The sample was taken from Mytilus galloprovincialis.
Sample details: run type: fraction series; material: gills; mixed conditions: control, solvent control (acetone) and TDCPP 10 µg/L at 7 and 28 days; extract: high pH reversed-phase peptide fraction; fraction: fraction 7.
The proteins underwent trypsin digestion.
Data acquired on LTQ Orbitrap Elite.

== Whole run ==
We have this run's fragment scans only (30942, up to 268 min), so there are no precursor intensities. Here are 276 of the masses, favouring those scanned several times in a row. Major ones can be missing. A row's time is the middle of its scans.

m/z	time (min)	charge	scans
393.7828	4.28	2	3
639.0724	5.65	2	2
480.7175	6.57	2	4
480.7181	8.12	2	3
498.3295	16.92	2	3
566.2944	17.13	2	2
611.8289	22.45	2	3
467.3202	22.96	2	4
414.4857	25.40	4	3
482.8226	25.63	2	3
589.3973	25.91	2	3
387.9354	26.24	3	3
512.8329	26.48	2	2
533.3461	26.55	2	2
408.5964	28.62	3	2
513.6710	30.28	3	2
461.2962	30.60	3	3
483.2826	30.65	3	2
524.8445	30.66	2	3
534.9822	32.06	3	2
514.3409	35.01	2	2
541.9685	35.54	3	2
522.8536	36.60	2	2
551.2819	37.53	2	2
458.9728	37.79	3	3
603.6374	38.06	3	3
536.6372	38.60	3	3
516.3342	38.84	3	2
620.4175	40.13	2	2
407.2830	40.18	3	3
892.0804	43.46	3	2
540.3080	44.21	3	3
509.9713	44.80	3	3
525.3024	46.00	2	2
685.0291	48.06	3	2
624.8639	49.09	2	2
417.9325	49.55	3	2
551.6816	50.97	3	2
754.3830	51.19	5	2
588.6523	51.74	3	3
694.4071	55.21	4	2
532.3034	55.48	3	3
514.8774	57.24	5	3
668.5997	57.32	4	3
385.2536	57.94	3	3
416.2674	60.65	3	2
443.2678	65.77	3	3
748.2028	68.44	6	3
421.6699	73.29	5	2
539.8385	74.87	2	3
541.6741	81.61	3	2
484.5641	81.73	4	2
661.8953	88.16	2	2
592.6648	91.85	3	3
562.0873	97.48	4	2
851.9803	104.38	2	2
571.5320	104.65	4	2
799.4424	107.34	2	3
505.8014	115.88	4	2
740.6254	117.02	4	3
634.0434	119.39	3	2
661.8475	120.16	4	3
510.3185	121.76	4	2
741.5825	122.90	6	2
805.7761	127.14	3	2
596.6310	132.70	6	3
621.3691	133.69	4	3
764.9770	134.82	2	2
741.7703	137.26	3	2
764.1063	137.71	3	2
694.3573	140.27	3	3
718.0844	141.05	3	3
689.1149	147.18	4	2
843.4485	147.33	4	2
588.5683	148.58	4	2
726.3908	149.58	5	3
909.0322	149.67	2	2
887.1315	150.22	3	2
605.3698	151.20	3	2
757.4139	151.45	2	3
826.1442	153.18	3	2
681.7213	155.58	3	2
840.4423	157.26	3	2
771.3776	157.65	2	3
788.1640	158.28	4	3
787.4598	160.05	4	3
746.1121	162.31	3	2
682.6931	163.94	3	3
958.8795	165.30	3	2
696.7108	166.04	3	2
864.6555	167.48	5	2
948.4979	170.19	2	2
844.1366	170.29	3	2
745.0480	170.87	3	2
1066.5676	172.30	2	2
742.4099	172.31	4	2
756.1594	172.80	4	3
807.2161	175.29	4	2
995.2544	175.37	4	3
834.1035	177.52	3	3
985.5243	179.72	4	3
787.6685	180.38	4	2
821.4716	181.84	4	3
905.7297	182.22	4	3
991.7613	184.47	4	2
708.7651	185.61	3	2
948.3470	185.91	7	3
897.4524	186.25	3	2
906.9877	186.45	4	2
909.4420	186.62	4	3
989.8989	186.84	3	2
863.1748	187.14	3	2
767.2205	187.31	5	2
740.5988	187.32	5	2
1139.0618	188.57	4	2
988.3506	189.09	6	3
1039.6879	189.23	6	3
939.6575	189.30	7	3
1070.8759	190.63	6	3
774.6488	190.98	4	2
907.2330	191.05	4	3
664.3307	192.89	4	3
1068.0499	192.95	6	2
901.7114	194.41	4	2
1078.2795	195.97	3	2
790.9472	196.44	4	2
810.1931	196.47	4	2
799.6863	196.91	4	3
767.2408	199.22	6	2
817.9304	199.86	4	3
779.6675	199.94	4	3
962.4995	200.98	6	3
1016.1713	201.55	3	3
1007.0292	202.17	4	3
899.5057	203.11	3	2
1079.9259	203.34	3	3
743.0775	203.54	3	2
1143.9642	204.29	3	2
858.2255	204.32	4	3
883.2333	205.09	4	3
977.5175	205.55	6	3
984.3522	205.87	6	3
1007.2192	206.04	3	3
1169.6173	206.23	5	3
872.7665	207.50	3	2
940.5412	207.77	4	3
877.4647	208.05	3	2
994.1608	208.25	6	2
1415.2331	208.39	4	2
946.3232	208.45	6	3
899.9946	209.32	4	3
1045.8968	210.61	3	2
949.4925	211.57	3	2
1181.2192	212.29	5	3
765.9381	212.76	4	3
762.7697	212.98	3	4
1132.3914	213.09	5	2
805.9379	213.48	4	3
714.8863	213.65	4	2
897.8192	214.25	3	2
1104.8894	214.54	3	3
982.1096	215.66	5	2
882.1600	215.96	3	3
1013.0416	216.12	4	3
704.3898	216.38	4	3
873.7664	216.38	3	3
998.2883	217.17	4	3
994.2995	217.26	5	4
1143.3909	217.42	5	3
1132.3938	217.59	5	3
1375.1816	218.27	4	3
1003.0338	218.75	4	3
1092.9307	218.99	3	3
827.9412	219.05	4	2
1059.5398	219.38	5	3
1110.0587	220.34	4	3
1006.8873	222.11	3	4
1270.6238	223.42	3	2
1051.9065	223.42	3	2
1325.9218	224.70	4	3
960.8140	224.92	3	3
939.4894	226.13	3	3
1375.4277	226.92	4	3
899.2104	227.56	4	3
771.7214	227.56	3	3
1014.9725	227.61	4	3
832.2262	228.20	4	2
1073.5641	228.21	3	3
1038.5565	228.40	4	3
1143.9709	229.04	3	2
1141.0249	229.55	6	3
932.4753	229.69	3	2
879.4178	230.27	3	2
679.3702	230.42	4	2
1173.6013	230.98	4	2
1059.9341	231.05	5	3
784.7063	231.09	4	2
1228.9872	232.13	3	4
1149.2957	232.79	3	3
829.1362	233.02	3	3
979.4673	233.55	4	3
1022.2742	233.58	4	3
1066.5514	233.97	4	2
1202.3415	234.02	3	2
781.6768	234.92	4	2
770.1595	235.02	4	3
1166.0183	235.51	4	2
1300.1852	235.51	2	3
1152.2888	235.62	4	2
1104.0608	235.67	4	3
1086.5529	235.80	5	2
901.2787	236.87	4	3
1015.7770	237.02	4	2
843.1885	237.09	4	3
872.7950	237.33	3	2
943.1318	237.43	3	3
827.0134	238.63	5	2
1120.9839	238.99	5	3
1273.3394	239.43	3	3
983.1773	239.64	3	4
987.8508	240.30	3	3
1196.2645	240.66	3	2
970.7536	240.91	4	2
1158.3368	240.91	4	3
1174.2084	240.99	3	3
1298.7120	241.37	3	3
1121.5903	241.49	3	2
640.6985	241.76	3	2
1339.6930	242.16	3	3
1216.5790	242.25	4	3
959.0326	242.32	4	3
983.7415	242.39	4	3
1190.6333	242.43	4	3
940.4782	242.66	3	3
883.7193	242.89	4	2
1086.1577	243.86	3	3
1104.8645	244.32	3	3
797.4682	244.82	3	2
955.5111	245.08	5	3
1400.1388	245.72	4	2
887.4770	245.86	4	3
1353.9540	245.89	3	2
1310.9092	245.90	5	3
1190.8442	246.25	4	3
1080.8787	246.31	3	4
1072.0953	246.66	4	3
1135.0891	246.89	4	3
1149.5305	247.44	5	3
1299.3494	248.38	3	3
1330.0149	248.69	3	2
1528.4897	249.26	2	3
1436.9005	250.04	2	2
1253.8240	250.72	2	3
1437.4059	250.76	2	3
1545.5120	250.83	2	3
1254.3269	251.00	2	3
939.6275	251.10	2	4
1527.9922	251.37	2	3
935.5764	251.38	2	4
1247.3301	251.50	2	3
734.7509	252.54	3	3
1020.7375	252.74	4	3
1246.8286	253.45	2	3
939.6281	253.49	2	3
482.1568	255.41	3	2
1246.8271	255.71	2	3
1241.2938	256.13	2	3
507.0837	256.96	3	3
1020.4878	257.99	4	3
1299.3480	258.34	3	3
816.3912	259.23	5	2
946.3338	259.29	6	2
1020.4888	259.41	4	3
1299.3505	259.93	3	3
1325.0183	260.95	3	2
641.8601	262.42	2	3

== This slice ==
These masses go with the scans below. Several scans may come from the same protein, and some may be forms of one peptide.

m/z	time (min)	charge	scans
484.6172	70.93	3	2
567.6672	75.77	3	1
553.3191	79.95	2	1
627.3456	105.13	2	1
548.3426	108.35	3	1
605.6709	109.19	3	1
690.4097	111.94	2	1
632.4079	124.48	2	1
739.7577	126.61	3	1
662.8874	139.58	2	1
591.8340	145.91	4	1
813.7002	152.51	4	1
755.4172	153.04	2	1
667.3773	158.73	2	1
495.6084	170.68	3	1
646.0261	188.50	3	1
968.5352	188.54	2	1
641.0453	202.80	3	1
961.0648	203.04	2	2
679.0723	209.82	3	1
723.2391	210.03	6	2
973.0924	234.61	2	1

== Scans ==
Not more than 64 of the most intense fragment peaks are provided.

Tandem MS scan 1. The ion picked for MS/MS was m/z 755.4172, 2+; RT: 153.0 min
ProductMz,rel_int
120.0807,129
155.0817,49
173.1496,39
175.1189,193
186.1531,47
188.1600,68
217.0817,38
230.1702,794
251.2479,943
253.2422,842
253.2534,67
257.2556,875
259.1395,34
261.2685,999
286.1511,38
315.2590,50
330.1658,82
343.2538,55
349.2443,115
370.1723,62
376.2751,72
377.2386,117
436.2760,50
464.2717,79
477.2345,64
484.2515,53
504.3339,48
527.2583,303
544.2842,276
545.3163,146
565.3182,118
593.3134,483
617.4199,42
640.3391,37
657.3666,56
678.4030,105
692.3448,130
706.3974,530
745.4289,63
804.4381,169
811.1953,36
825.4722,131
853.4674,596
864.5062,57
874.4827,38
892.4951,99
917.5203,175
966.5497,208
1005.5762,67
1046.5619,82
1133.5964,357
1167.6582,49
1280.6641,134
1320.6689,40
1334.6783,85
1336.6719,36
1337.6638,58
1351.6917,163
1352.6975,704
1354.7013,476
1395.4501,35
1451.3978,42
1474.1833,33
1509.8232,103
Identified fragments:
m/z 175.1189: y1
m/z 544.2842: y5
m/z 657.3666: y6
m/z 804.4381: y7
m/z 917.5203: y8
m/z 1046.5619: y9
m/z 1133.5964: y10
m/z 377.2386: b1
m/z 464.2717: b2
m/z 593.3134: b3
m/z 706.3974: b4
m/z 853.4674: b5
m/z 966.5497: b6
m/z 286.1511: y2-NH3
m/z 527.2583: y5-NH3
m/z 640.3391: y6-NH3
m/z 349.2443: a1
m/z 436.2760: a2
m/z 565.3182: a3
m/z 678.4030: a4
m/z 825.4722: a5
m/z 1509.8232: prec
m/z 330.1658: int SEI
m/z 370.1723: int PGSQ
m/z 477.2345: int SEIF
m/z 120.0807: immonium F
m/z 230.1702: intact tag
Hits:
1. [TMT6plex]-FSEIFIPGSQR: 99%
Source protein: Glycerol-3-phosphate dehydrogenase [NAD(+)] (MGAL_10B089656, A0A8B6H6J5)

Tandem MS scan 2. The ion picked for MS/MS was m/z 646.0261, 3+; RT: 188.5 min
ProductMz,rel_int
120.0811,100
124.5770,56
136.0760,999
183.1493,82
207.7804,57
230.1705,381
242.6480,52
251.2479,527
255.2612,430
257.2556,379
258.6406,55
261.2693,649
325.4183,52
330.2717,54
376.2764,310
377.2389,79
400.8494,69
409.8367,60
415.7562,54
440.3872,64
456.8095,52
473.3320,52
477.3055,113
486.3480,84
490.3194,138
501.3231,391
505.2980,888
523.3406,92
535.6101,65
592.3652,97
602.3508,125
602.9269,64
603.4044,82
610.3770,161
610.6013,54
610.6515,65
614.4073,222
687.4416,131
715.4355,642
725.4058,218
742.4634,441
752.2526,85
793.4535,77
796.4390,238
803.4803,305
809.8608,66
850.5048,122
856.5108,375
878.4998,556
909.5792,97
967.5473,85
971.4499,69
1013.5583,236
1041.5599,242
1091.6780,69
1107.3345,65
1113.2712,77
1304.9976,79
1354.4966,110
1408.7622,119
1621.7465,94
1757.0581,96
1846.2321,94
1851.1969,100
Identified fragments:
m/z 376.2764: y1
m/z 523.3406: y2
m/z 610.3770: y3
m/z 725.4058: y4
m/z 796.4390: y5
m/z 377.2389: b1
m/z 505.2980: b2
m/z 602.3508: b3
m/z 715.4355: b4
m/z 878.4998: b5
m/z 1041.5599: b6
m/z 592.3652: y3-H2O
m/z 477.3055: a2
m/z 687.4416: a4
m/z 850.5048: a5
m/z 120.0811: immonium F
m/z 136.0760: immonium Y
m/z 230.1705: intact tag
Hits:
1. [TMT6plex]-FQPIYYVADSFK[TMT6plex]: 99%
Source protein: phenylalanine 4-monooxygenase (MGAL_10B034355, A0A8B6G0G5)

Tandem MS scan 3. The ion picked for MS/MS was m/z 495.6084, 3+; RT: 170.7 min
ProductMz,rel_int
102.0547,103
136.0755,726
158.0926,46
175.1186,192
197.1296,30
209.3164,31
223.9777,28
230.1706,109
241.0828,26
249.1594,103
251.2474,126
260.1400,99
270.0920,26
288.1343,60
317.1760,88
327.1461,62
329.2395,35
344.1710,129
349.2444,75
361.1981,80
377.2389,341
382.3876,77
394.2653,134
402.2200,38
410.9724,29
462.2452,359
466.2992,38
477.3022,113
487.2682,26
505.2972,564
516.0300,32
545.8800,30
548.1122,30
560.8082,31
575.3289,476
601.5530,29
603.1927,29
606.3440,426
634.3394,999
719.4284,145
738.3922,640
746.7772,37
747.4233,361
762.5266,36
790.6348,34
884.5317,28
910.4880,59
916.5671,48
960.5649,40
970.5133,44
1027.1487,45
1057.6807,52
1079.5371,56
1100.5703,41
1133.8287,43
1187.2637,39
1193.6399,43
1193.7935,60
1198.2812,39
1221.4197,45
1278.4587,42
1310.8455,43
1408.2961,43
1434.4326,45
Identified fragments:
m/z 175.1186: y1
m/z 361.1981: y2
m/z 462.2452: y3
m/z 575.3289: y4
m/z 738.3922: y5
m/z 377.2389: b1
m/z 505.2972: b2
m/z 634.3394: b3
m/z 747.4233: b4
m/z 910.4880: b5
m/z 158.0926: y1-NH3
m/z 344.1710: y2-NH3
m/z 349.2444: a1
m/z 477.3022: a2
m/z 606.3440: a3
m/z 719.4284: a4
m/z 260.1400: int TW-CO
m/z 288.1343: int TW
m/z 102.0547: immonium E
m/z 136.0755: immonium Y
m/z 230.1706: intact tag
Hits:
1. [TMT6plex]-FQELYITWR: 99%
Source protein: ADP/ATP translocase (MGAL_10B012675, A0A8B6GV47)

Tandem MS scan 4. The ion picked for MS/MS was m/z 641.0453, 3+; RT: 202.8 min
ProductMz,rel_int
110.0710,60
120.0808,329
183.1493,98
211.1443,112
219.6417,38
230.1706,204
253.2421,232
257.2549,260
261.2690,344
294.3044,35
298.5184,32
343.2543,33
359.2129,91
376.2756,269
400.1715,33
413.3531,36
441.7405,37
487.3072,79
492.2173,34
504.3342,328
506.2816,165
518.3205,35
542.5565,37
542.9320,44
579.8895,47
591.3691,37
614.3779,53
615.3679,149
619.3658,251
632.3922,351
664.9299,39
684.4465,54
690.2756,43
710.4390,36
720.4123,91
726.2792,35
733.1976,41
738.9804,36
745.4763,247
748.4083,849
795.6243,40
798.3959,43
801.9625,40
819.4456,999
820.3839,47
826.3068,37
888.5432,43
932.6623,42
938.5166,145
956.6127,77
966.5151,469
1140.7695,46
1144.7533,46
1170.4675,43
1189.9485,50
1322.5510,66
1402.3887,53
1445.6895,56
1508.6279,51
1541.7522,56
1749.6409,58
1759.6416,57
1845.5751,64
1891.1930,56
Identified fragments:
m/z 376.2756: y1
m/z 504.3342: y2
m/z 632.3922: y3
m/z 745.4763: y4
m/z 359.2129: b1
m/z 506.2816: b2
m/z 619.3658: b3
m/z 748.4083: b4
m/z 819.4456: b5
m/z 966.5151: b6
m/z 487.3072: y2-NH3
m/z 614.3779: y3-H2O
m/z 615.3679: y3-NH3
m/z 591.3691: a3
m/z 720.4123: a4
m/z 938.5166: a6
m/z 183.1493: int PL-CO
m/z 211.1443: int PL
m/z 120.0808: immonium F
m/z 230.1706: intact tag
Hits:
1. [TMT6plex]-EFLEAFPLLQQK[TMT6plex]: 99%
Source protein: phenylalanine 4-monooxygenase (MGAL_10B034355, A0A8B6G0G5)

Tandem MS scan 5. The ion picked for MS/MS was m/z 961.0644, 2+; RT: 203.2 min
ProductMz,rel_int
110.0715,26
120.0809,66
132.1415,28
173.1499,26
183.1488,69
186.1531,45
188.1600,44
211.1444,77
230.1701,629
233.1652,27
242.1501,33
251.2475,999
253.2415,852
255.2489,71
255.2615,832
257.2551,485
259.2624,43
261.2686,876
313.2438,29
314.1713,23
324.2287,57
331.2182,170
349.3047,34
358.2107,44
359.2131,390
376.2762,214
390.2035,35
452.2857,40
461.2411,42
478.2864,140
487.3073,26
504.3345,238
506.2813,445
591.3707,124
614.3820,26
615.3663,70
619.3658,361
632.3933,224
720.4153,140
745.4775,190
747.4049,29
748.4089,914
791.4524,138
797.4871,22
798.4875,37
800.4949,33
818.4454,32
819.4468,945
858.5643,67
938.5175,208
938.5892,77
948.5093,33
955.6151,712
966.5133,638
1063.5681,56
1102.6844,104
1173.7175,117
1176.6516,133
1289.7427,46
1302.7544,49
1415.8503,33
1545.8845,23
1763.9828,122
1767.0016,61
Same neutral mass as scan 4, in a different charge state and at about the same time. Shared peaks include that scan's b3, b4, b5, b6, y1, y2, y3 and y4.
Identified fragments:
m/z 376.2762: y1
m/z 504.3345: y2
m/z 632.3933: y3
m/z 745.4775: y4
m/z 858.5643: y5
m/z 955.6151: y6
m/z 1102.6844: y7
m/z 1173.7175: y8
m/z 1302.7544: y9
m/z 1415.8503: y10
m/z 359.2131: b1
m/z 506.2813: b2
m/z 619.3658: b3
m/z 748.4089: b4
m/z 819.4468: b5
m/z 966.5133: b6
m/z 1063.5681: b7
m/z 1176.6516: b8
m/z 1289.7427: b9
m/z 487.3073: y2-NH3
m/z 614.3820: y3-H2O
m/z 615.3663: y3-NH3
m/z 938.5892: y6-NH3
m/z 1545.8845: y11-NH3
m/z 948.5093: b6-H2O
m/z 331.2182: a1
m/z 478.2864: a2
m/z 591.3707: a3
m/z 720.4153: a4
m/z 791.4524: a5
m/z 938.5175: a6
m/z 183.1488: int PL-CO
m/z 211.1444: int PL
m/z 242.1501: int LQ
m/z 314.1713: int LEA
m/z 324.2287: int PLL
m/z 358.2107: int FPL
m/z 390.2035: int FLE
m/z 452.2857: int PLLQ
m/z 461.2411: int FLEA
m/z 120.0809: immonium F
m/z 230.1701: intact tag
Hits:
1. [TMT6plex]-EFLEAFPLLQQK[TMT6plex]: 99%
Source protein: phenylalanine 4-monooxygenase (MGAL_10B034355, A0A8B6G0G5)

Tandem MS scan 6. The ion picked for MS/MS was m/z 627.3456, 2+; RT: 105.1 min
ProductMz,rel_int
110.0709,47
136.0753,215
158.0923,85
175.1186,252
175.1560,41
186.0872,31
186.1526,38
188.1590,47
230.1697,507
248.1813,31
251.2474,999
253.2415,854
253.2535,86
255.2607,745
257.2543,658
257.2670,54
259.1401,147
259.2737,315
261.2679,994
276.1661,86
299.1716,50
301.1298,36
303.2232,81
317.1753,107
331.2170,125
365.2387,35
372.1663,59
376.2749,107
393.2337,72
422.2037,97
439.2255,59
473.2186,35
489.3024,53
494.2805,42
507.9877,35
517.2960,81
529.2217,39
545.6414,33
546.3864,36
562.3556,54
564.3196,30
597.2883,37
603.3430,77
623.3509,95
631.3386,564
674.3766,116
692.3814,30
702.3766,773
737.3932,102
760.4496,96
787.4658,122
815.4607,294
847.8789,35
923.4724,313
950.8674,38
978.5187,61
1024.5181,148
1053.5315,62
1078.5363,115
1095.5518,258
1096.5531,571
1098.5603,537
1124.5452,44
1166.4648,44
Identified fragments:
m/z 175.1186: y1
m/z 276.1661: y2
m/z 439.2255: y3
m/z 623.3509: y5
m/z 737.3932: y6
m/z 923.4724: y7
m/z 331.2170: b1
m/z 517.2960: b2
m/z 631.3386: b3
m/z 702.3766: b4
m/z 815.4607: b5
m/z 978.5187: b6
m/z 158.0923: y1-NH3
m/z 259.1401: y2-NH3
m/z 422.2037: y3-NH3
m/z 303.2232: a1
m/z 489.3024: a2
m/z 603.3430: a3
m/z 674.3766: a4
m/z 787.4658: a5
m/z 299.1716: int NAI
m/z 372.1663: int WNA
m/z 136.0753: immonium Y
m/z 230.1697: intact tag
Hits:
1. [TMT6plex]-TWNAIYTR: 99%
Source protein: phenylalanine 4-monooxygenase (MGAL_10B034355, A0A8B6G0G5)

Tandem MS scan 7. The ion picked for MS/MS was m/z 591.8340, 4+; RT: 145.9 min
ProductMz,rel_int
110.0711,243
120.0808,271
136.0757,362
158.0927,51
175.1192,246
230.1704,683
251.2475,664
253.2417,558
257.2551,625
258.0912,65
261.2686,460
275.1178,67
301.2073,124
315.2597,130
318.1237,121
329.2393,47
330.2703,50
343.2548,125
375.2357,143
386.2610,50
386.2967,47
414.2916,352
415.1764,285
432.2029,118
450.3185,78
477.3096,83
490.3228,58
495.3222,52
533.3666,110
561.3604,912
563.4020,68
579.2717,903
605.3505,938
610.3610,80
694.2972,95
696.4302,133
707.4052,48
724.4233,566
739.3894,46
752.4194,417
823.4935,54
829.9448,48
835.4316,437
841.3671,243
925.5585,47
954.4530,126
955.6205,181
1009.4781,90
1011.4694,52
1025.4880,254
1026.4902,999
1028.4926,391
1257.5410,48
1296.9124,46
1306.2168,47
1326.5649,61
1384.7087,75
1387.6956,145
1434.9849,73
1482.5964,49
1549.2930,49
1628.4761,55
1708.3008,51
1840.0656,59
Identified fragments:
m/z 175.1192: y1
m/z 375.2357: y3
m/z 835.4316: y7
m/z 301.2073: b1
m/z 414.2916: b2
m/z 561.3604: b3
m/z 724.4233: b4
m/z 823.4935: b5
m/z 158.0927: y1-NH3
m/z 386.2967: a2
m/z 533.3666: a3
m/z 696.4302: a4
m/z 707.4052: int PDHK[TMT6plex]
m/z 110.0711: immonium H
m/z 120.0808: immonium F
m/z 136.0757: immonium Y
m/z 230.1704: intact tag
Hits:
1. [TMT6plex]-ALFYVPDHK[TMT6plex]PTFDLSR: 99%
Source protein: Heat shock protein 75 kDa, mitochondrial (MGAL_10B063912, A0A8B6CAW2)

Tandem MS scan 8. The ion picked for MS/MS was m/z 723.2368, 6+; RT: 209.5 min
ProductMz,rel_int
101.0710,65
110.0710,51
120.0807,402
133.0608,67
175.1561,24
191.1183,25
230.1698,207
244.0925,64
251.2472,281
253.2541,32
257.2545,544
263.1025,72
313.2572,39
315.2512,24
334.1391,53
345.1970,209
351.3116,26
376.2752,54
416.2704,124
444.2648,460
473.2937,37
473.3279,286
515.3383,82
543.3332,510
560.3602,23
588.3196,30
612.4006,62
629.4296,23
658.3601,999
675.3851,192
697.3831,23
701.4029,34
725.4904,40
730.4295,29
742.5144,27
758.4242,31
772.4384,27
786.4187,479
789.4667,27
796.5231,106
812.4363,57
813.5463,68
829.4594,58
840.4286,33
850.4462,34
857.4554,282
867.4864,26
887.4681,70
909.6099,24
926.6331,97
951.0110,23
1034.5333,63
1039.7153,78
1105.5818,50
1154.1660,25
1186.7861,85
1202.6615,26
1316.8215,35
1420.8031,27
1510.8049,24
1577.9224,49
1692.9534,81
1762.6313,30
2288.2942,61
Identified fragments:
m/z 376.2752: y1
m/z 473.3279: y2
m/z 629.4296: y3
m/z 742.5144: y4
m/z 813.5463: y5
m/z 926.6331: y6
m/z 1039.7153: y7
m/z 1186.7861: y8
m/z 1577.9224: y11
m/z 789.4667: y11²⁺
m/z 1692.9534: y12
m/z 1154.1660: y16²⁺
m/z 345.1970: b1
m/z 444.2648: b2
m/z 543.3332: b3
m/z 658.3601: b4
m/z 786.4187: b5
m/z 857.4554: b6
m/z 612.4006: y3-NH3
m/z 725.4904: y4-NH3
m/z 796.5231: y5-NH3
m/z 909.6099: y6-NH3
m/z 840.4286: b6-NH3
m/z 416.2704: a2
m/z 515.3383: a3
m/z 758.4242: a5
m/z 829.4594: a6
m/z 244.0925: int DQ
m/z 263.1025: int FD
m/z 334.1391: int AFD
m/z 473.2937: int DK[TMT6plex]
m/z 588.3196: int DK[TMT6plex]D
m/z 697.3831: int K[TMT6plex]DHS
m/z 701.4029: int LDK[TMT6plex]D
m/z 101.0710: immonium Q
m/z 110.0710: immonium H
m/z 120.0807: immonium F
m/z 230.1698: intact tag
Hits:
1. [TMT6plex]-DVVDQAFDALDK[TMT6plex]DHSGK[TMT6plex]LDFDEFLIALRPK[TMT6plex]: 99%
Source protein: EF-hand domain-containing protein (AM593_08310, A0A3R5Q145)

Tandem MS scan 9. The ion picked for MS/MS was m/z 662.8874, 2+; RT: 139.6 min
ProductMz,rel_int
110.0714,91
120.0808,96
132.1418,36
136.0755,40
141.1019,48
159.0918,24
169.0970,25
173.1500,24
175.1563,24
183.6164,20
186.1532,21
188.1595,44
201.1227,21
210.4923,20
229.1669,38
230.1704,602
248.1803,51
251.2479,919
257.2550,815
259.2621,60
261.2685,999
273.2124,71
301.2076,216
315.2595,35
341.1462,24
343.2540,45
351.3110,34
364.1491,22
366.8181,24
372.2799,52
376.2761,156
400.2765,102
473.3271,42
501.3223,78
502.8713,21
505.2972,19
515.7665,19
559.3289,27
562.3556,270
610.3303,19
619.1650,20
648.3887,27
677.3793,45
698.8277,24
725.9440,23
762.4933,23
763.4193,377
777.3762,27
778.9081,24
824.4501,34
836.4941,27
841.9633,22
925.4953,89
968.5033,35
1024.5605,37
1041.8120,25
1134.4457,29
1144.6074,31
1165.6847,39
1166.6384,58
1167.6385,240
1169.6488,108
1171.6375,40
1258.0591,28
Identified fragments:
m/z 376.2761: y1
m/z 562.3556: y2
m/z 677.3793: y3
m/z 824.4501: y4
m/z 925.4953: y5
m/z 1024.5605: y6
m/z 301.2076: b1
m/z 400.2765: b2
m/z 501.3223: b3
m/z 648.3887: b4
m/z 763.4193: b5
m/z 273.2124: a1
m/z 372.2799: a2
m/z 473.3271: a3
m/z 364.1491: int TFD
m/z 120.0808: immonium F
m/z 159.0918: immonium W
m/z 230.1704: intact tag
Hits:
1. [TMT6plex]-AVTFDWK[TMT6plex]: 99%
Source protein: Fibronectin type-III domain-containing protein (MGAL_10B059173, A0A8B6HQB7)

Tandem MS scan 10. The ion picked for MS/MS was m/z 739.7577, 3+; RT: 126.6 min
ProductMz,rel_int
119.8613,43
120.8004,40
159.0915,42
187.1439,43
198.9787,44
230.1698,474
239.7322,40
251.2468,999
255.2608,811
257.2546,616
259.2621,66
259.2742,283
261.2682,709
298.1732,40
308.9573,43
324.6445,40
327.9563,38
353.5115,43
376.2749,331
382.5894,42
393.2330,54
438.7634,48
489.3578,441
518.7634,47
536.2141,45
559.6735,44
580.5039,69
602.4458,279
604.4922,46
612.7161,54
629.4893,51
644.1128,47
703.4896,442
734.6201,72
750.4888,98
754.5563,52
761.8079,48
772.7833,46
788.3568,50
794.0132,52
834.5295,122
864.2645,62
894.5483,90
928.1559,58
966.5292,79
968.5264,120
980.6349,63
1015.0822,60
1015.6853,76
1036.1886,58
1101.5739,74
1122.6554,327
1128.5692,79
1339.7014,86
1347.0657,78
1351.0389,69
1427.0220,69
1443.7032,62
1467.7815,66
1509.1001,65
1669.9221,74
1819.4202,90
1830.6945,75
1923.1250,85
Identified fragments:
m/z 376.2749: y1
m/z 489.3578: y2
m/z 602.4458: y3
m/z 703.4896: y4
m/z 834.5295: y5
m/z 1467.7815: y11
m/z 393.2330: b1
m/z 750.4888: b2
m/z 894.5483: b4
m/z 1122.6554: b6
m/z 230.1698: intact tag
Hits:
1. [TMT6plex]-YK[TMT6plex]GSIDC[Carbamidomethyl]TMTIIK[TMT6plex]: 99%
Source protein: ADP/ATP translocase (MGAL_10B012675, A0A8B6GV47)

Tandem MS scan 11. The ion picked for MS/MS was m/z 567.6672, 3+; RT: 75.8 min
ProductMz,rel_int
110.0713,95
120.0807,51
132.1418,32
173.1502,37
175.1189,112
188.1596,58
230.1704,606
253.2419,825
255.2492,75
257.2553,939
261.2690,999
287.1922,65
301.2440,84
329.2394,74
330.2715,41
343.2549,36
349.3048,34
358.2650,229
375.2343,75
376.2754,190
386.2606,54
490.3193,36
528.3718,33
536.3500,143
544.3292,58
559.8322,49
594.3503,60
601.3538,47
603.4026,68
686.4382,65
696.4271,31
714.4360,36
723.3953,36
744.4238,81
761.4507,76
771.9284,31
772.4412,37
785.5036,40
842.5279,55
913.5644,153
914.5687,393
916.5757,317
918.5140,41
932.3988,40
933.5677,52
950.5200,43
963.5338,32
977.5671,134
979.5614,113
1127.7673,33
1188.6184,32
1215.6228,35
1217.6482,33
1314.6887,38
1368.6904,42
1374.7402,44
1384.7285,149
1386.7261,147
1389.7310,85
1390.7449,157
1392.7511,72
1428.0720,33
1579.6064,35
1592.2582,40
Identified fragments:
m/z 376.2754: y1
m/z 594.3503: y3
m/z 723.3953: y4
m/z 329.2394: b1
m/z 358.2650: y1-H2O
m/z 301.2440: a1
m/z 230.1704: intact tag
Hits:
1. [TMT6plex]-VYK[TMT6plex]EESMK[TMT6plex]: 90%
Source protein: Large subunit ribosomal protein L11e (MGAL_10B041348, A0A8B6DFD0)

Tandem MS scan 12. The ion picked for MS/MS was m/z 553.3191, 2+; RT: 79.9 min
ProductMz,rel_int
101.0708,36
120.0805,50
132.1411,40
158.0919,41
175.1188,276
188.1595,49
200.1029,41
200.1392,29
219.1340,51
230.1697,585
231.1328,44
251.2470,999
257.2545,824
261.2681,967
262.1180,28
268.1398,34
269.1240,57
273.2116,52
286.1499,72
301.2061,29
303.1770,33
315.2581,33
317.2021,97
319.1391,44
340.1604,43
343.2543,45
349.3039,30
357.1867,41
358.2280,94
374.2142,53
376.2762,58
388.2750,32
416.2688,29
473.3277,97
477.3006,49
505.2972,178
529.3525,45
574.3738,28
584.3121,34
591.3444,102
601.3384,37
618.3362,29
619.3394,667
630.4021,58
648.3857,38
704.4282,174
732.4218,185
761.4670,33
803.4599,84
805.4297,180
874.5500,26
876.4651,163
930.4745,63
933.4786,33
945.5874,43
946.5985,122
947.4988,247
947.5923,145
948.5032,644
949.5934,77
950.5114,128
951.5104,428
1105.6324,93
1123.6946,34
Identified fragments:
m/z 175.1188: y1
m/z 303.1770: y2
m/z 374.2142: y3
m/z 601.3384: y5
m/z 805.4297: y7
m/z 301.2061: b1
m/z 358.2280: b2
m/z 505.2972: b3
m/z 619.3394: b4
m/z 732.4218: b5
m/z 803.4599: b6
m/z 158.0919: y1-NH3
m/z 286.1499: y2-NH3
m/z 357.1867: y3-NH3
m/z 584.3121: y5-NH3
m/z 273.2116: a1
m/z 477.3006: a3
m/z 591.3444: a4
m/z 704.4282: a5
m/z 1105.6324: prec
m/z 319.1391: int GFN
m/z 101.0708: immonium Q
m/z 120.0805: immonium F
m/z 230.1697: intact tag
Hits:
1. [TMT6plex]-AGFNIAQR: 99%
Source protein: Large subunit ribosomal protein L11e (MGAL_10B041348, A0A8B6DFD0)

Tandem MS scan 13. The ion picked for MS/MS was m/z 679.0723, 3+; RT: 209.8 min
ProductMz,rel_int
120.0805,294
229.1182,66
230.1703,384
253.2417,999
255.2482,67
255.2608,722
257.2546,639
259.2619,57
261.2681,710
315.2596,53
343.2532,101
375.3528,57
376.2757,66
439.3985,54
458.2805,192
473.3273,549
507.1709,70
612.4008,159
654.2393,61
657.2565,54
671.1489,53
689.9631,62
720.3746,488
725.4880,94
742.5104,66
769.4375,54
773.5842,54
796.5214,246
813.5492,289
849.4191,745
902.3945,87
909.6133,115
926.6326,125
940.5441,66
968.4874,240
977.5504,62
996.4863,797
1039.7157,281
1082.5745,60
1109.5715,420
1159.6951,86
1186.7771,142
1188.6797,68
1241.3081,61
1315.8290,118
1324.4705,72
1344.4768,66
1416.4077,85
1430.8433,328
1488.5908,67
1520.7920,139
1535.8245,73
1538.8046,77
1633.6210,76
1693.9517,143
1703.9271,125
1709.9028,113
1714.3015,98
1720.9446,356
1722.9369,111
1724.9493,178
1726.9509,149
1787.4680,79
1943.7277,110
Compared with scan 8, the neutral mass is about 2299.18 Da lighter. Recurring here: scan 8's y1, y2, y4, y5, y6, y7 and y8.
Identified fragments:
m/z 376.2757: y1
m/z 473.3273: y2
m/z 742.5104: y4
m/z 813.5492: y5
m/z 926.6326: y6
m/z 1039.7157: y7
m/z 1186.7771: y8
m/z 1315.8290: y9
m/z 1430.8433: y10
m/z 343.2532: b1
m/z 458.2805: b2
m/z 720.3746: b4
m/z 849.4191: b5
m/z 996.4863: b6
m/z 1109.5715: b7
m/z 612.4008: y3-NH3
m/z 725.4880: y4-NH3
m/z 796.5214: y5-NH3
m/z 909.6133: y6-NH3
m/z 315.2596: a1
m/z 968.4874: a6
m/z 507.1709: int DFDE
m/z 120.0805: immonium F
m/z 230.1703: intact tag
Hits:
1. [TMT6plex]-LDFDEFLIALRPK[TMT6plex]: 99%
Source protein: EF-hand domain-containing protein (AM593_08310, A0A3R5Q145)

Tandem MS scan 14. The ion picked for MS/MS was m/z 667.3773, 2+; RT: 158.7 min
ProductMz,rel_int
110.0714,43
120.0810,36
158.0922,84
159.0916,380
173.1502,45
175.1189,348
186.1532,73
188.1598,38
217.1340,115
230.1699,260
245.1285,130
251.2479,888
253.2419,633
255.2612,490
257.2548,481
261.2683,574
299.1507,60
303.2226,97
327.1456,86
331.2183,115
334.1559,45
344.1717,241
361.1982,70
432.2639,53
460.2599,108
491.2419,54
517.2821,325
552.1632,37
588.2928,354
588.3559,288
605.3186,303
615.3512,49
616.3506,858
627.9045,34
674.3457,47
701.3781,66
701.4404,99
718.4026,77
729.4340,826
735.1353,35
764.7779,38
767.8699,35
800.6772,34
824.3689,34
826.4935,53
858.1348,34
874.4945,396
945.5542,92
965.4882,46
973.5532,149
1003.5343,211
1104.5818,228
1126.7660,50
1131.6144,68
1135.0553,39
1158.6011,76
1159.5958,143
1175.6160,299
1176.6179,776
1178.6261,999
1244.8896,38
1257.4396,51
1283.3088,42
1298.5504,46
Identified fragments:
m/z 175.1189: y1
m/z 361.1982: y2
m/z 605.3186: y4
m/z 718.4026: y5
m/z 874.4945: y7
m/z 1003.5343: y8
m/z 331.2183: b1
m/z 460.2599: b2
m/z 517.2821: b3
m/z 616.3506: b4
m/z 729.4340: b5
m/z 826.4935: b6
m/z 973.5532: b7
m/z 158.0922: y1-NH3
m/z 344.1717: y2-NH3
m/z 491.2419: y3-NH3
m/z 588.2928: y4-NH3
m/z 701.3781: y5-NH3
m/z 303.2226: a1
m/z 432.2639: a2
m/z 588.3559: a4
m/z 701.4404: a5
m/z 945.5542: a7
m/z 217.1340: int PF-CO
m/z 245.1285: int PF
m/z 334.1559: int FW
m/z 120.0810: immonium F
m/z 159.0916: immonium W
m/z 230.1699: intact tag
Hits:
1. [TMT6plex]-TEGVLPFWR: 99%
Source protein: ADP/ATP translocase (MGAL_10B012675, A0A8B6GV47)

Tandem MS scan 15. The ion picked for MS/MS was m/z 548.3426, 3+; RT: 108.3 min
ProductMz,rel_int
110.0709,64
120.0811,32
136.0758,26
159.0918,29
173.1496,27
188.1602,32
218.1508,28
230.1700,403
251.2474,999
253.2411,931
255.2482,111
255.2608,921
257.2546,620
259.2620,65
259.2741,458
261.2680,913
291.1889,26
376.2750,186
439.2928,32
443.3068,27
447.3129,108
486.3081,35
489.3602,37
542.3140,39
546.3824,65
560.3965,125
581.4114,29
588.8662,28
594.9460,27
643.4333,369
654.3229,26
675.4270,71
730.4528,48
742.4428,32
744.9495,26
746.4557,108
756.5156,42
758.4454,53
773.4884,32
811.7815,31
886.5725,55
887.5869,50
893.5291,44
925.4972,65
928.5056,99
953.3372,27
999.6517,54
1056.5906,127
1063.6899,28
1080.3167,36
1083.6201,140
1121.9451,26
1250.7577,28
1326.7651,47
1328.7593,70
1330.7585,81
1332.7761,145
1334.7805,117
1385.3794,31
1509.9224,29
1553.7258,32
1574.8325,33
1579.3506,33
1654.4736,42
Identified fragments:
m/z 376.2750: y1
m/z 447.3129: y2
m/z 560.3965: y3
m/z 675.4270: y4
m/z 746.4557: y5
m/z 893.5291: y6
m/z 1056.5906: y7
m/z 1083.6201: b5
m/z 542.3140: b5²⁺
m/z 120.0811: immonium F
m/z 136.0758: immonium Y
m/z 230.1700: intact tag
Hits:
1. [TMT6plex]-K[TMT6plex]YFADIAK[TMT6plex]: 90%
Source protein: phenylalanine 4-monooxygenase (MGAL_10B034355, A0A8B6G0G5)
Looks chimeric with: [TMT6plex]-EK[TMT6plex]GIIPGIK[TMT6plex] [z=3] - y2 489.3602, y3 546.3824, y4 643.4333, y5 756.5156, b3 773.4884, b4 886.5725, b5 999.6517

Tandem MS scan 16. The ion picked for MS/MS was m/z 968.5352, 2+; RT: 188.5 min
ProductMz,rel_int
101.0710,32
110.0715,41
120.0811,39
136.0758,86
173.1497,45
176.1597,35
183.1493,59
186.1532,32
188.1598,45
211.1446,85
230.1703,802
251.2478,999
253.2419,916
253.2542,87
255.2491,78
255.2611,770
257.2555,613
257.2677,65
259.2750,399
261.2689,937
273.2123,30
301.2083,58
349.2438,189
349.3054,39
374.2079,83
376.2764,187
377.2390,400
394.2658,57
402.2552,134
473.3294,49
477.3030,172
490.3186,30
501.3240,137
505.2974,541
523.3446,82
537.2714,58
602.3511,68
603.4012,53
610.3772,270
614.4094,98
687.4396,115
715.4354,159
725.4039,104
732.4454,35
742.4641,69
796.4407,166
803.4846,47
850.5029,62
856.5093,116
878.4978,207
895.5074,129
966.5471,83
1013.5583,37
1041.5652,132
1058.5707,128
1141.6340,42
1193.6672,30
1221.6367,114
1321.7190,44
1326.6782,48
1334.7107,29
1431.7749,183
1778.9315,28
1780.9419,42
The same neutral mass as scan 2, at another charge and at about the same time. The peaks in common include that scan's b4, b5, b6, y1, y2, y3, y4 and y5.
Identified fragments:
m/z 376.2764: y1
m/z 523.3446: y2
m/z 610.3772: y3
m/z 725.4039: y4
m/z 796.4407: y5
m/z 895.5074: y6
m/z 1058.5707: y7
m/z 1221.6367: y8
m/z 1334.7107: y9
m/z 1431.7749: y10
m/z 377.2390: b1
m/z 505.2974: b2
m/z 602.3511: b3
m/z 715.4354: b4
m/z 878.4978: b5
m/z 1041.5652: b6
m/z 1193.6672: b8-H2O
m/z 349.2438: a1
m/z 477.3030: a2
m/z 687.4396: a4
m/z 850.5029: a5
m/z 374.2079: int PIY
m/z 537.2714: int PIYY
m/z 101.0710: immonium Q
m/z 120.0811: immonium F
m/z 136.0758: immonium Y
m/z 230.1703: intact tag
Hits:
1. [TMT6plex]-FQPIYYVADSFK[TMT6plex]: 99%
Source protein: phenylalanine 4-monooxygenase (MGAL_10B034355, A0A8B6G0G5)

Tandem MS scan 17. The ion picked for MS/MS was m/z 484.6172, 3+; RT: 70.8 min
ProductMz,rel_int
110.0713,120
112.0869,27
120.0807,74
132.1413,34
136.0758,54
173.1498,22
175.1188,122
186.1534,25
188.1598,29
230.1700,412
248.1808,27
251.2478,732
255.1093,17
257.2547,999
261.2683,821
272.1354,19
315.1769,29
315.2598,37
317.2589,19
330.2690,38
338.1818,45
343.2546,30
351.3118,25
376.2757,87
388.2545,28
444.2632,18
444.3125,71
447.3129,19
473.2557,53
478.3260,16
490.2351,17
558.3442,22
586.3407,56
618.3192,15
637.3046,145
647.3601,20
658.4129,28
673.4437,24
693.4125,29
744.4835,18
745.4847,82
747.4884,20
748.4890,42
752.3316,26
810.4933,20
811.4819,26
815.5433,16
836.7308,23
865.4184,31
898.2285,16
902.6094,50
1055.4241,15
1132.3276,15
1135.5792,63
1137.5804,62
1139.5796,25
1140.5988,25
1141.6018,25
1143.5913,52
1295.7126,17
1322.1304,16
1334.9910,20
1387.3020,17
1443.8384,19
Identified fragments:
m/z 175.1188: y1
m/z 490.2351: y4
m/z 637.3046: y5
m/z 752.3316: y6
m/z 865.4184: y7
m/z 815.5433: b3
m/z 272.1354: y2-NH3
m/z 112.0869: immonium R-NH3
m/z 120.0807: immonium F
m/z 230.1700: intact tag
Hits:
1. [TMT6plex]-K[TMT6plex]LDFSNNR: 90%
Source protein: Calponin-homology (CH) domain-containing protein (MGAL_10B046445, A0A8B6EWP0)

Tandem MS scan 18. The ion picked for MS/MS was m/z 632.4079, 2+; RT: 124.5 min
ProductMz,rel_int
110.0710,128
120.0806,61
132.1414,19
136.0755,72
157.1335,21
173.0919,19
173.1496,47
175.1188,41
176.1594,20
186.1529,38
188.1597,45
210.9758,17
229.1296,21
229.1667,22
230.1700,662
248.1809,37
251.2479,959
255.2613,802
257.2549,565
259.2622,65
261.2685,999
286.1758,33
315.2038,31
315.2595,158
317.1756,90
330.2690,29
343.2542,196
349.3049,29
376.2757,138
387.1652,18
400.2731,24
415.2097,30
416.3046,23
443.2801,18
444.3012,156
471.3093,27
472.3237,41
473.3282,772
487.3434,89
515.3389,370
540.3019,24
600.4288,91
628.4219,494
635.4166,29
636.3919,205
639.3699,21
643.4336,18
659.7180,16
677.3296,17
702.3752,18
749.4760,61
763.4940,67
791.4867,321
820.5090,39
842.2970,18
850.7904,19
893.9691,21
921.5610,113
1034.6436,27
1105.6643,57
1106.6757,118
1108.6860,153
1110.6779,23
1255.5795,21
Identified fragments:
m/z 376.2757: y1
m/z 473.3282: y2
m/z 636.3919: y3
m/z 749.4760: y4
m/z 820.5090: y5
m/z 921.5610: y6
m/z 343.2542: b1
m/z 444.3012: b2
m/z 515.3389: b3
m/z 628.4219: b4
m/z 791.4867: b5
m/z 315.2595: a1
m/z 416.3046: a2
m/z 487.3434: a3
m/z 600.4288: a4
m/z 763.4940: a5
m/z 286.1758: int TAL
m/z 136.0755: immonium Y
m/z 230.1700: intact tag
Hits:
1. [TMT6plex]-LTALYPK[TMT6plex]: 99%
Source protein: phenylalanine 4-monooxygenase (MGAL_10B034355, A0A8B6G0G5)

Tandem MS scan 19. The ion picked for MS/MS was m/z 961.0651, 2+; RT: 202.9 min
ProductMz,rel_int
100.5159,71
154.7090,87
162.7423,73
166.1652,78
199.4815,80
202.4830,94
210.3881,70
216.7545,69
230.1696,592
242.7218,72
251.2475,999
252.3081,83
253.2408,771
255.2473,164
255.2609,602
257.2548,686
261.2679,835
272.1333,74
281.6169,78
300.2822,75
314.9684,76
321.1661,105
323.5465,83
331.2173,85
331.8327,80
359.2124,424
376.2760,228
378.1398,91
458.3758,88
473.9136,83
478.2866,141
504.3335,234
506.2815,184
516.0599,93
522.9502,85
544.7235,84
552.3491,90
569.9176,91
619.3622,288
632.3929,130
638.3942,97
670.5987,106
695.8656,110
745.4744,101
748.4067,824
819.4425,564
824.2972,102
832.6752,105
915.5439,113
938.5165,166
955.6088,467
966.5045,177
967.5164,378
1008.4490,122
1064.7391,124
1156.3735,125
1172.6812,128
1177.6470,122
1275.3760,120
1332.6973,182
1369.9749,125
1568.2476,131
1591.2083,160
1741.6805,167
The same precursor as scan 5 and at about the same time. Shared peaks include that scan's b4, b5, b6, y1, y2, y3, y4 and y6.
Identified fragments:
m/z 376.2760: y1
m/z 504.3335: y2
m/z 632.3929: y3
m/z 745.4744: y4
m/z 955.6088: y6
m/z 359.2124: b1
m/z 506.2815: b2
m/z 619.3622: b3
m/z 748.4067: b4
m/z 819.4425: b5
m/z 966.5045: b6
m/z 331.2173: a1
m/z 478.2866: a2
m/z 938.5165: a6
m/z 230.1696: intact tag
Hits:
1. [TMT6plex]-EFLEAFPLLQQK[TMT6plex]: 99%
Source protein: phenylalanine 4-monooxygenase (MGAL_10B034355, A0A8B6G0G5)

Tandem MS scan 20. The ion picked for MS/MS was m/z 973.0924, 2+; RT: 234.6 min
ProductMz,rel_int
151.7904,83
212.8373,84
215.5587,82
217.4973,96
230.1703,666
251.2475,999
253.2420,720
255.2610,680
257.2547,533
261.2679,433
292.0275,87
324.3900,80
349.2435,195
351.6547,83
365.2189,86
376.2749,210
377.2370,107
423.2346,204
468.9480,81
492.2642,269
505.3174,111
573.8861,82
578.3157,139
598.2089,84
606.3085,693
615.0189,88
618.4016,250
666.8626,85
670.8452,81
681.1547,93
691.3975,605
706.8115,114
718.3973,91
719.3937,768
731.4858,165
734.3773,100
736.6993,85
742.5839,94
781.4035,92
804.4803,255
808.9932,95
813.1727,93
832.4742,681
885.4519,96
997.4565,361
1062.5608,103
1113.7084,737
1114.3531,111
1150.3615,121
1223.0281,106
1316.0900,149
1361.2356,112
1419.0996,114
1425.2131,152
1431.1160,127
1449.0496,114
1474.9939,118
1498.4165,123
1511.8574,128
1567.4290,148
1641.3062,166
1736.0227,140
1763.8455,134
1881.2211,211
Identified fragments:
m/z 376.2749: y1
m/z 505.3174: y2
m/z 618.4016: y3
m/z 731.4858: y4
m/z 1113.7084: y8
m/z 377.2370: b1
m/z 492.2642: b2
m/z 606.3085: b3
m/z 719.3937: b4
m/z 832.4742: b5
m/z 349.2435: a1
m/z 578.3157: a3
m/z 691.3975: a4
m/z 804.4803: a5
m/z 230.1703: intact tag
Hits:
1. [TMT6plex]-FDNLIPALTILEK[TMT6plex]: 99%
Source protein: phenylalanine 4-monooxygenase (MGAL_10B034355, A0A8B6G0G5)

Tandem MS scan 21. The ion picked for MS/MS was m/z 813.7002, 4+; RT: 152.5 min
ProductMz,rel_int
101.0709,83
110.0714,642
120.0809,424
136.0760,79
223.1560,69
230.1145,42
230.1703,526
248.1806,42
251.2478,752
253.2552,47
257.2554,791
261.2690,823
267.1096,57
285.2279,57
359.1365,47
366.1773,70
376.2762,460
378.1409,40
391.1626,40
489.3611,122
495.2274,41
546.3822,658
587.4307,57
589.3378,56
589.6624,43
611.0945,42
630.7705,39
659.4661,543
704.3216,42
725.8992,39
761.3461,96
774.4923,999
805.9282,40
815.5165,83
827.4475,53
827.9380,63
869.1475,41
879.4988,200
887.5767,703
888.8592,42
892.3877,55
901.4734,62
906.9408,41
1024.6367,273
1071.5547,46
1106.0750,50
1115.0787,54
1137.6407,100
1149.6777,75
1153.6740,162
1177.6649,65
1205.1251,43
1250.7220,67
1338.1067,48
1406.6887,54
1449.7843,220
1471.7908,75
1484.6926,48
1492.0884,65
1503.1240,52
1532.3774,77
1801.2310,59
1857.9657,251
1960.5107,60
Identified fragments:
m/z 376.2762: y1
m/z 489.3611: y2
m/z 546.3822: y3
m/z 659.4661: y4
m/z 774.4923: y5
m/z 887.5767: y6
m/z 1024.6367: y7
m/z 1153.6740: y8
m/z 587.4307: b1
m/z 815.5165: b3
m/z 1177.6649: b6
m/z 589.3378: b6²⁺
m/z 1449.7843: b9
m/z 827.4475: b11²⁺
m/z 1857.9657: b13
m/z 1106.0750: b16-NH3²⁺
m/z 1149.6777: a6
m/z 230.1145: int QT
m/z 267.1096: int EH
m/z 366.1773: int HID
m/z 101.0709: immonium Q
m/z 110.0714: immonium H
m/z 120.0809: immonium F
m/z 230.1703: intact tag
Hits:
1. [TMT6plex]-K[TMT6plex]NNFSQTGNFGFGIQEHIDLGIK[TMT6plex]: 99%
Source protein: Large subunit ribosomal protein L11e (MGAL_10B041348, A0A8B6DFD0)

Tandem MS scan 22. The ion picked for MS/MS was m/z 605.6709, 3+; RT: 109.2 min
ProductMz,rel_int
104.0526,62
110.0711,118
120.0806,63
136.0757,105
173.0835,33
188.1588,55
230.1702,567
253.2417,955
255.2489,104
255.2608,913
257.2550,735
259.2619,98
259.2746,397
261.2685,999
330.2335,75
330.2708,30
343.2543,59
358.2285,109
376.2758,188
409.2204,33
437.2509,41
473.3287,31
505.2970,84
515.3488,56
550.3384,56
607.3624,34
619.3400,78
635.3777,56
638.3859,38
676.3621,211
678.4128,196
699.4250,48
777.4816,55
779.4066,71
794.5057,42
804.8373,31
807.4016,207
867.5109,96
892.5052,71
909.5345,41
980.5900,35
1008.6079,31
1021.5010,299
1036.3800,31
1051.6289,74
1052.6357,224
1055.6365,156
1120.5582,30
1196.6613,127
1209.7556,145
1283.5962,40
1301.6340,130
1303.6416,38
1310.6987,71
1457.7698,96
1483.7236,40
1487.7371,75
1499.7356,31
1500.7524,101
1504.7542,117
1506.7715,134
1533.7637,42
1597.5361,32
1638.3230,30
Identified fragments:
m/z 376.2758: y1
m/z 794.5057: y4
m/z 909.5345: y5
m/z 1008.6079: y6
m/z 1196.6613: y8
m/z 1310.6987: y9
m/z 1457.7698: y10
m/z 358.2285: b1
m/z 505.2970: b2
m/z 619.3400: b3
m/z 676.3621: b4
m/z 807.4016: b5
m/z 1021.5010: b7
m/z 1120.5582: b8
m/z 515.3488: y2-NH3
m/z 678.4128: y3-NH3
m/z 777.4816: y4-NH3
m/z 892.5052: y5-NH3
m/z 330.2335: a1
m/z 779.4066: a5
m/z 104.0526: immonium M
m/z 120.0806: immonium F
m/z 136.0757: immonium Y
m/z 230.1702: intact tag
Hits:
1. [TMT6plex]-QFNGMVDVYRK[TMT6plex]: 99%
Source protein: ADP/ATP translocase (MGAL_10B012675, A0A8B6GV47)

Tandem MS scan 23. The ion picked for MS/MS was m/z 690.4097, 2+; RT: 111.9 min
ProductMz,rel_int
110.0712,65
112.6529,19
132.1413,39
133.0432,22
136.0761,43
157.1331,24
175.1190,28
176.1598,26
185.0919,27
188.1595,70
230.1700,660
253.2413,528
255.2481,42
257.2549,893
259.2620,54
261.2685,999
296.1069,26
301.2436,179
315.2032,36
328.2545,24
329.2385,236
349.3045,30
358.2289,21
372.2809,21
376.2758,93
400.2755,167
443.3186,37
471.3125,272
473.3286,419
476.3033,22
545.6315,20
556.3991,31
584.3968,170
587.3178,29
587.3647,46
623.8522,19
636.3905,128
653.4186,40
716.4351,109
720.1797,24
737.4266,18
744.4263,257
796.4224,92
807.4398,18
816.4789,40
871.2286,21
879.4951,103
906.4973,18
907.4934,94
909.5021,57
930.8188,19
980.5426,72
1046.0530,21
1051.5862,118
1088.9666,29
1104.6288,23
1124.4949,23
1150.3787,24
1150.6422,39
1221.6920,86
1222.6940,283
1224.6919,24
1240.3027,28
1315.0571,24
Identified fragments:
m/z 376.2758: y1
m/z 473.3286: y2
m/z 636.3905: y3
m/z 796.4224: y4
m/z 909.5021: y5
m/z 980.5426: y6
m/z 1051.5862: y7
m/z 329.2385: b1
m/z 400.2755: b2
m/z 471.3125: b3
m/z 584.3968: b4
m/z 744.4263: b5
m/z 907.4934: b6
m/z 301.2436: a1
m/z 372.2809: a2
m/z 443.3186: a3
m/z 556.3991: a4
m/z 716.4351: a5
m/z 879.4951: a6
m/z 133.0432: immonium C(cam)
m/z 136.0761: immonium Y
m/z 230.1700: intact tag
Hits:
1. [TMT6plex]-VAALC[Carbamidomethyl]YPK[TMT6plex]: 99%
Source protein: Uncharacterized protein (MGAL_10B086648, A0A8B6DSF9)

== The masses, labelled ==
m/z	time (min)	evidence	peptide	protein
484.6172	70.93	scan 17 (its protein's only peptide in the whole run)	[TMT6plex]-K[TMT6plex]LDFSNNR	Calponin-homology (CH) domain-containing protein (A0A8B6EWP0) (rests on one peptide)
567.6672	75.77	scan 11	[TMT6plex]-VYK[TMT6plex]EESMK[TMT6plex]	Large subunit ribosomal protein L11e (A0A8B6DFD0)
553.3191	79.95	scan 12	[TMT6plex]-AGFNIAQR	Large subunit ribosomal protein L11e (A0A8B6DFD0)
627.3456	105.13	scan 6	[TMT6plex]-TWNAIYTR	phenylalanine 4-monooxygenase (A0A8B6G0G5)
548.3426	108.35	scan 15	[TMT6plex]-K[TMT6plex]YFADIAK[TMT6plex]	phenylalanine 4-monooxygenase (A0A8B6G0G5)
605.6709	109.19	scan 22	[TMT6plex]-QFNGMVDVYRK[TMT6plex]	ADP/ATP translocase (A0A8B6GV47)
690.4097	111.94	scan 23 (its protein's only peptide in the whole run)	[TMT6plex]-VAALC[Carbamidomethyl]YPK[TMT6plex]	Uncharacterized protein (A0A8B6DSF9) (rests on one peptide)
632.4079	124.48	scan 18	[TMT6plex]-LTALYPK[TMT6plex]	phenylalanine 4-monooxygenase (A0A8B6G0G5)
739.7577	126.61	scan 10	[TMT6plex]-YK[TMT6plex]GSIDC[Carbamidomethyl]TMTIIK[TMT6plex]	ADP/ATP translocase (A0A8B6GV47)
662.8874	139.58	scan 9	[TMT6plex]-AVTFDWK[TMT6plex]	Fibronectin type-III domain-containing protein (A0A8B6HQB7)
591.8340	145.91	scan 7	[TMT6plex]-ALFYVPDHK[TMT6plex]PTFDLSR	Heat shock protein 75 kDa, mitochondrial (A0A8B6CAW2)
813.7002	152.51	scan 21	[TMT6plex]-K[TMT6plex]NNFSQTGNFGFGIQEHIDLGIK[TMT6plex]	Large subunit ribosomal protein L11e (A0A8B6DFD0)
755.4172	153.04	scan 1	[TMT6plex]-FSEIFIPGSQR	Glycerol-3-phosphate dehydrogenase [NAD(+)] (A0A8B6H6J5)
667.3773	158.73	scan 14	[TMT6plex]-TEGVLPFWR	ADP/ATP translocase (A0A8B6GV47)
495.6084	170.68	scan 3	[TMT6plex]-FQELYITWR	ADP/ATP translocase (A0A8B6GV47)
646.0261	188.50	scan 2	[TMT6plex]-FQPIYYVADSFK[TMT6plex]	phenylalanine 4-monooxygenase (A0A8B6G0G5)
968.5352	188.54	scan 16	[TMT6plex]-FQPIYYVADSFK[TMT6plex]	phenylalanine 4-monooxygenase (A0A8B6G0G5)
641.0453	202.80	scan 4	[TMT6plex]-EFLEAFPLLQQK[TMT6plex]	phenylalanine 4-monooxygenase (A0A8B6G0G5)
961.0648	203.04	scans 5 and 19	[TMT6plex]-EFLEAFPLLQQK[TMT6plex]	phenylalanine 4-monooxygenase (A0A8B6G0G5)
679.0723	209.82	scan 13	[TMT6plex]-LDFDEFLIALRPK[TMT6plex]	EF-hand domain-containing protein (A0A3R5Q145)
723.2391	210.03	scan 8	[TMT6plex]-DVVDQAFDALDK[TMT6plex]DHSGK[TMT6plex]LDFDEFLIALRPK[TMT6plex]	EF-hand domain-containing protein (A0A3R5Q145)
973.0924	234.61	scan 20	[TMT6plex]-FDNLIPALTILEK[TMT6plex]	phenylalanine 4-monooxygenase (A0A8B6G0G5)

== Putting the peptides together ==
- Scans 2, 4, 5, 6, 15, 16, 18, 19 and 20: 6 peptides of phenylalanine 4-monooxygenase (MGAL_10B034355, A0A8B6G0G5). These scans cover residues 25-37, 131-138, 158-172, 177-188 and 354-365 of its 428 residues.
- Scans 3, 10, 14 and 22: 4 peptides of ADP/ATP translocase (MGAL_10B012675, A0A8B6GV47). These scans cover residues 64-72, 153-163, 247-259 and 290-298 of its 303 residues.
- Scans 8 and 13: 2 peptides of EF-hand domain-containing protein (AM593_08310, A0A3R5Q145). These scans cover residues 78-107 of its 181 residues.
- Scans 11, 12 and 21: 3 peptides of Large subunit ribosomal protein L11e (MGAL_10B041348, A0A8B6DFD0). These scans cover residues 95-117, 136-143 and 156-163 of its 177 residues.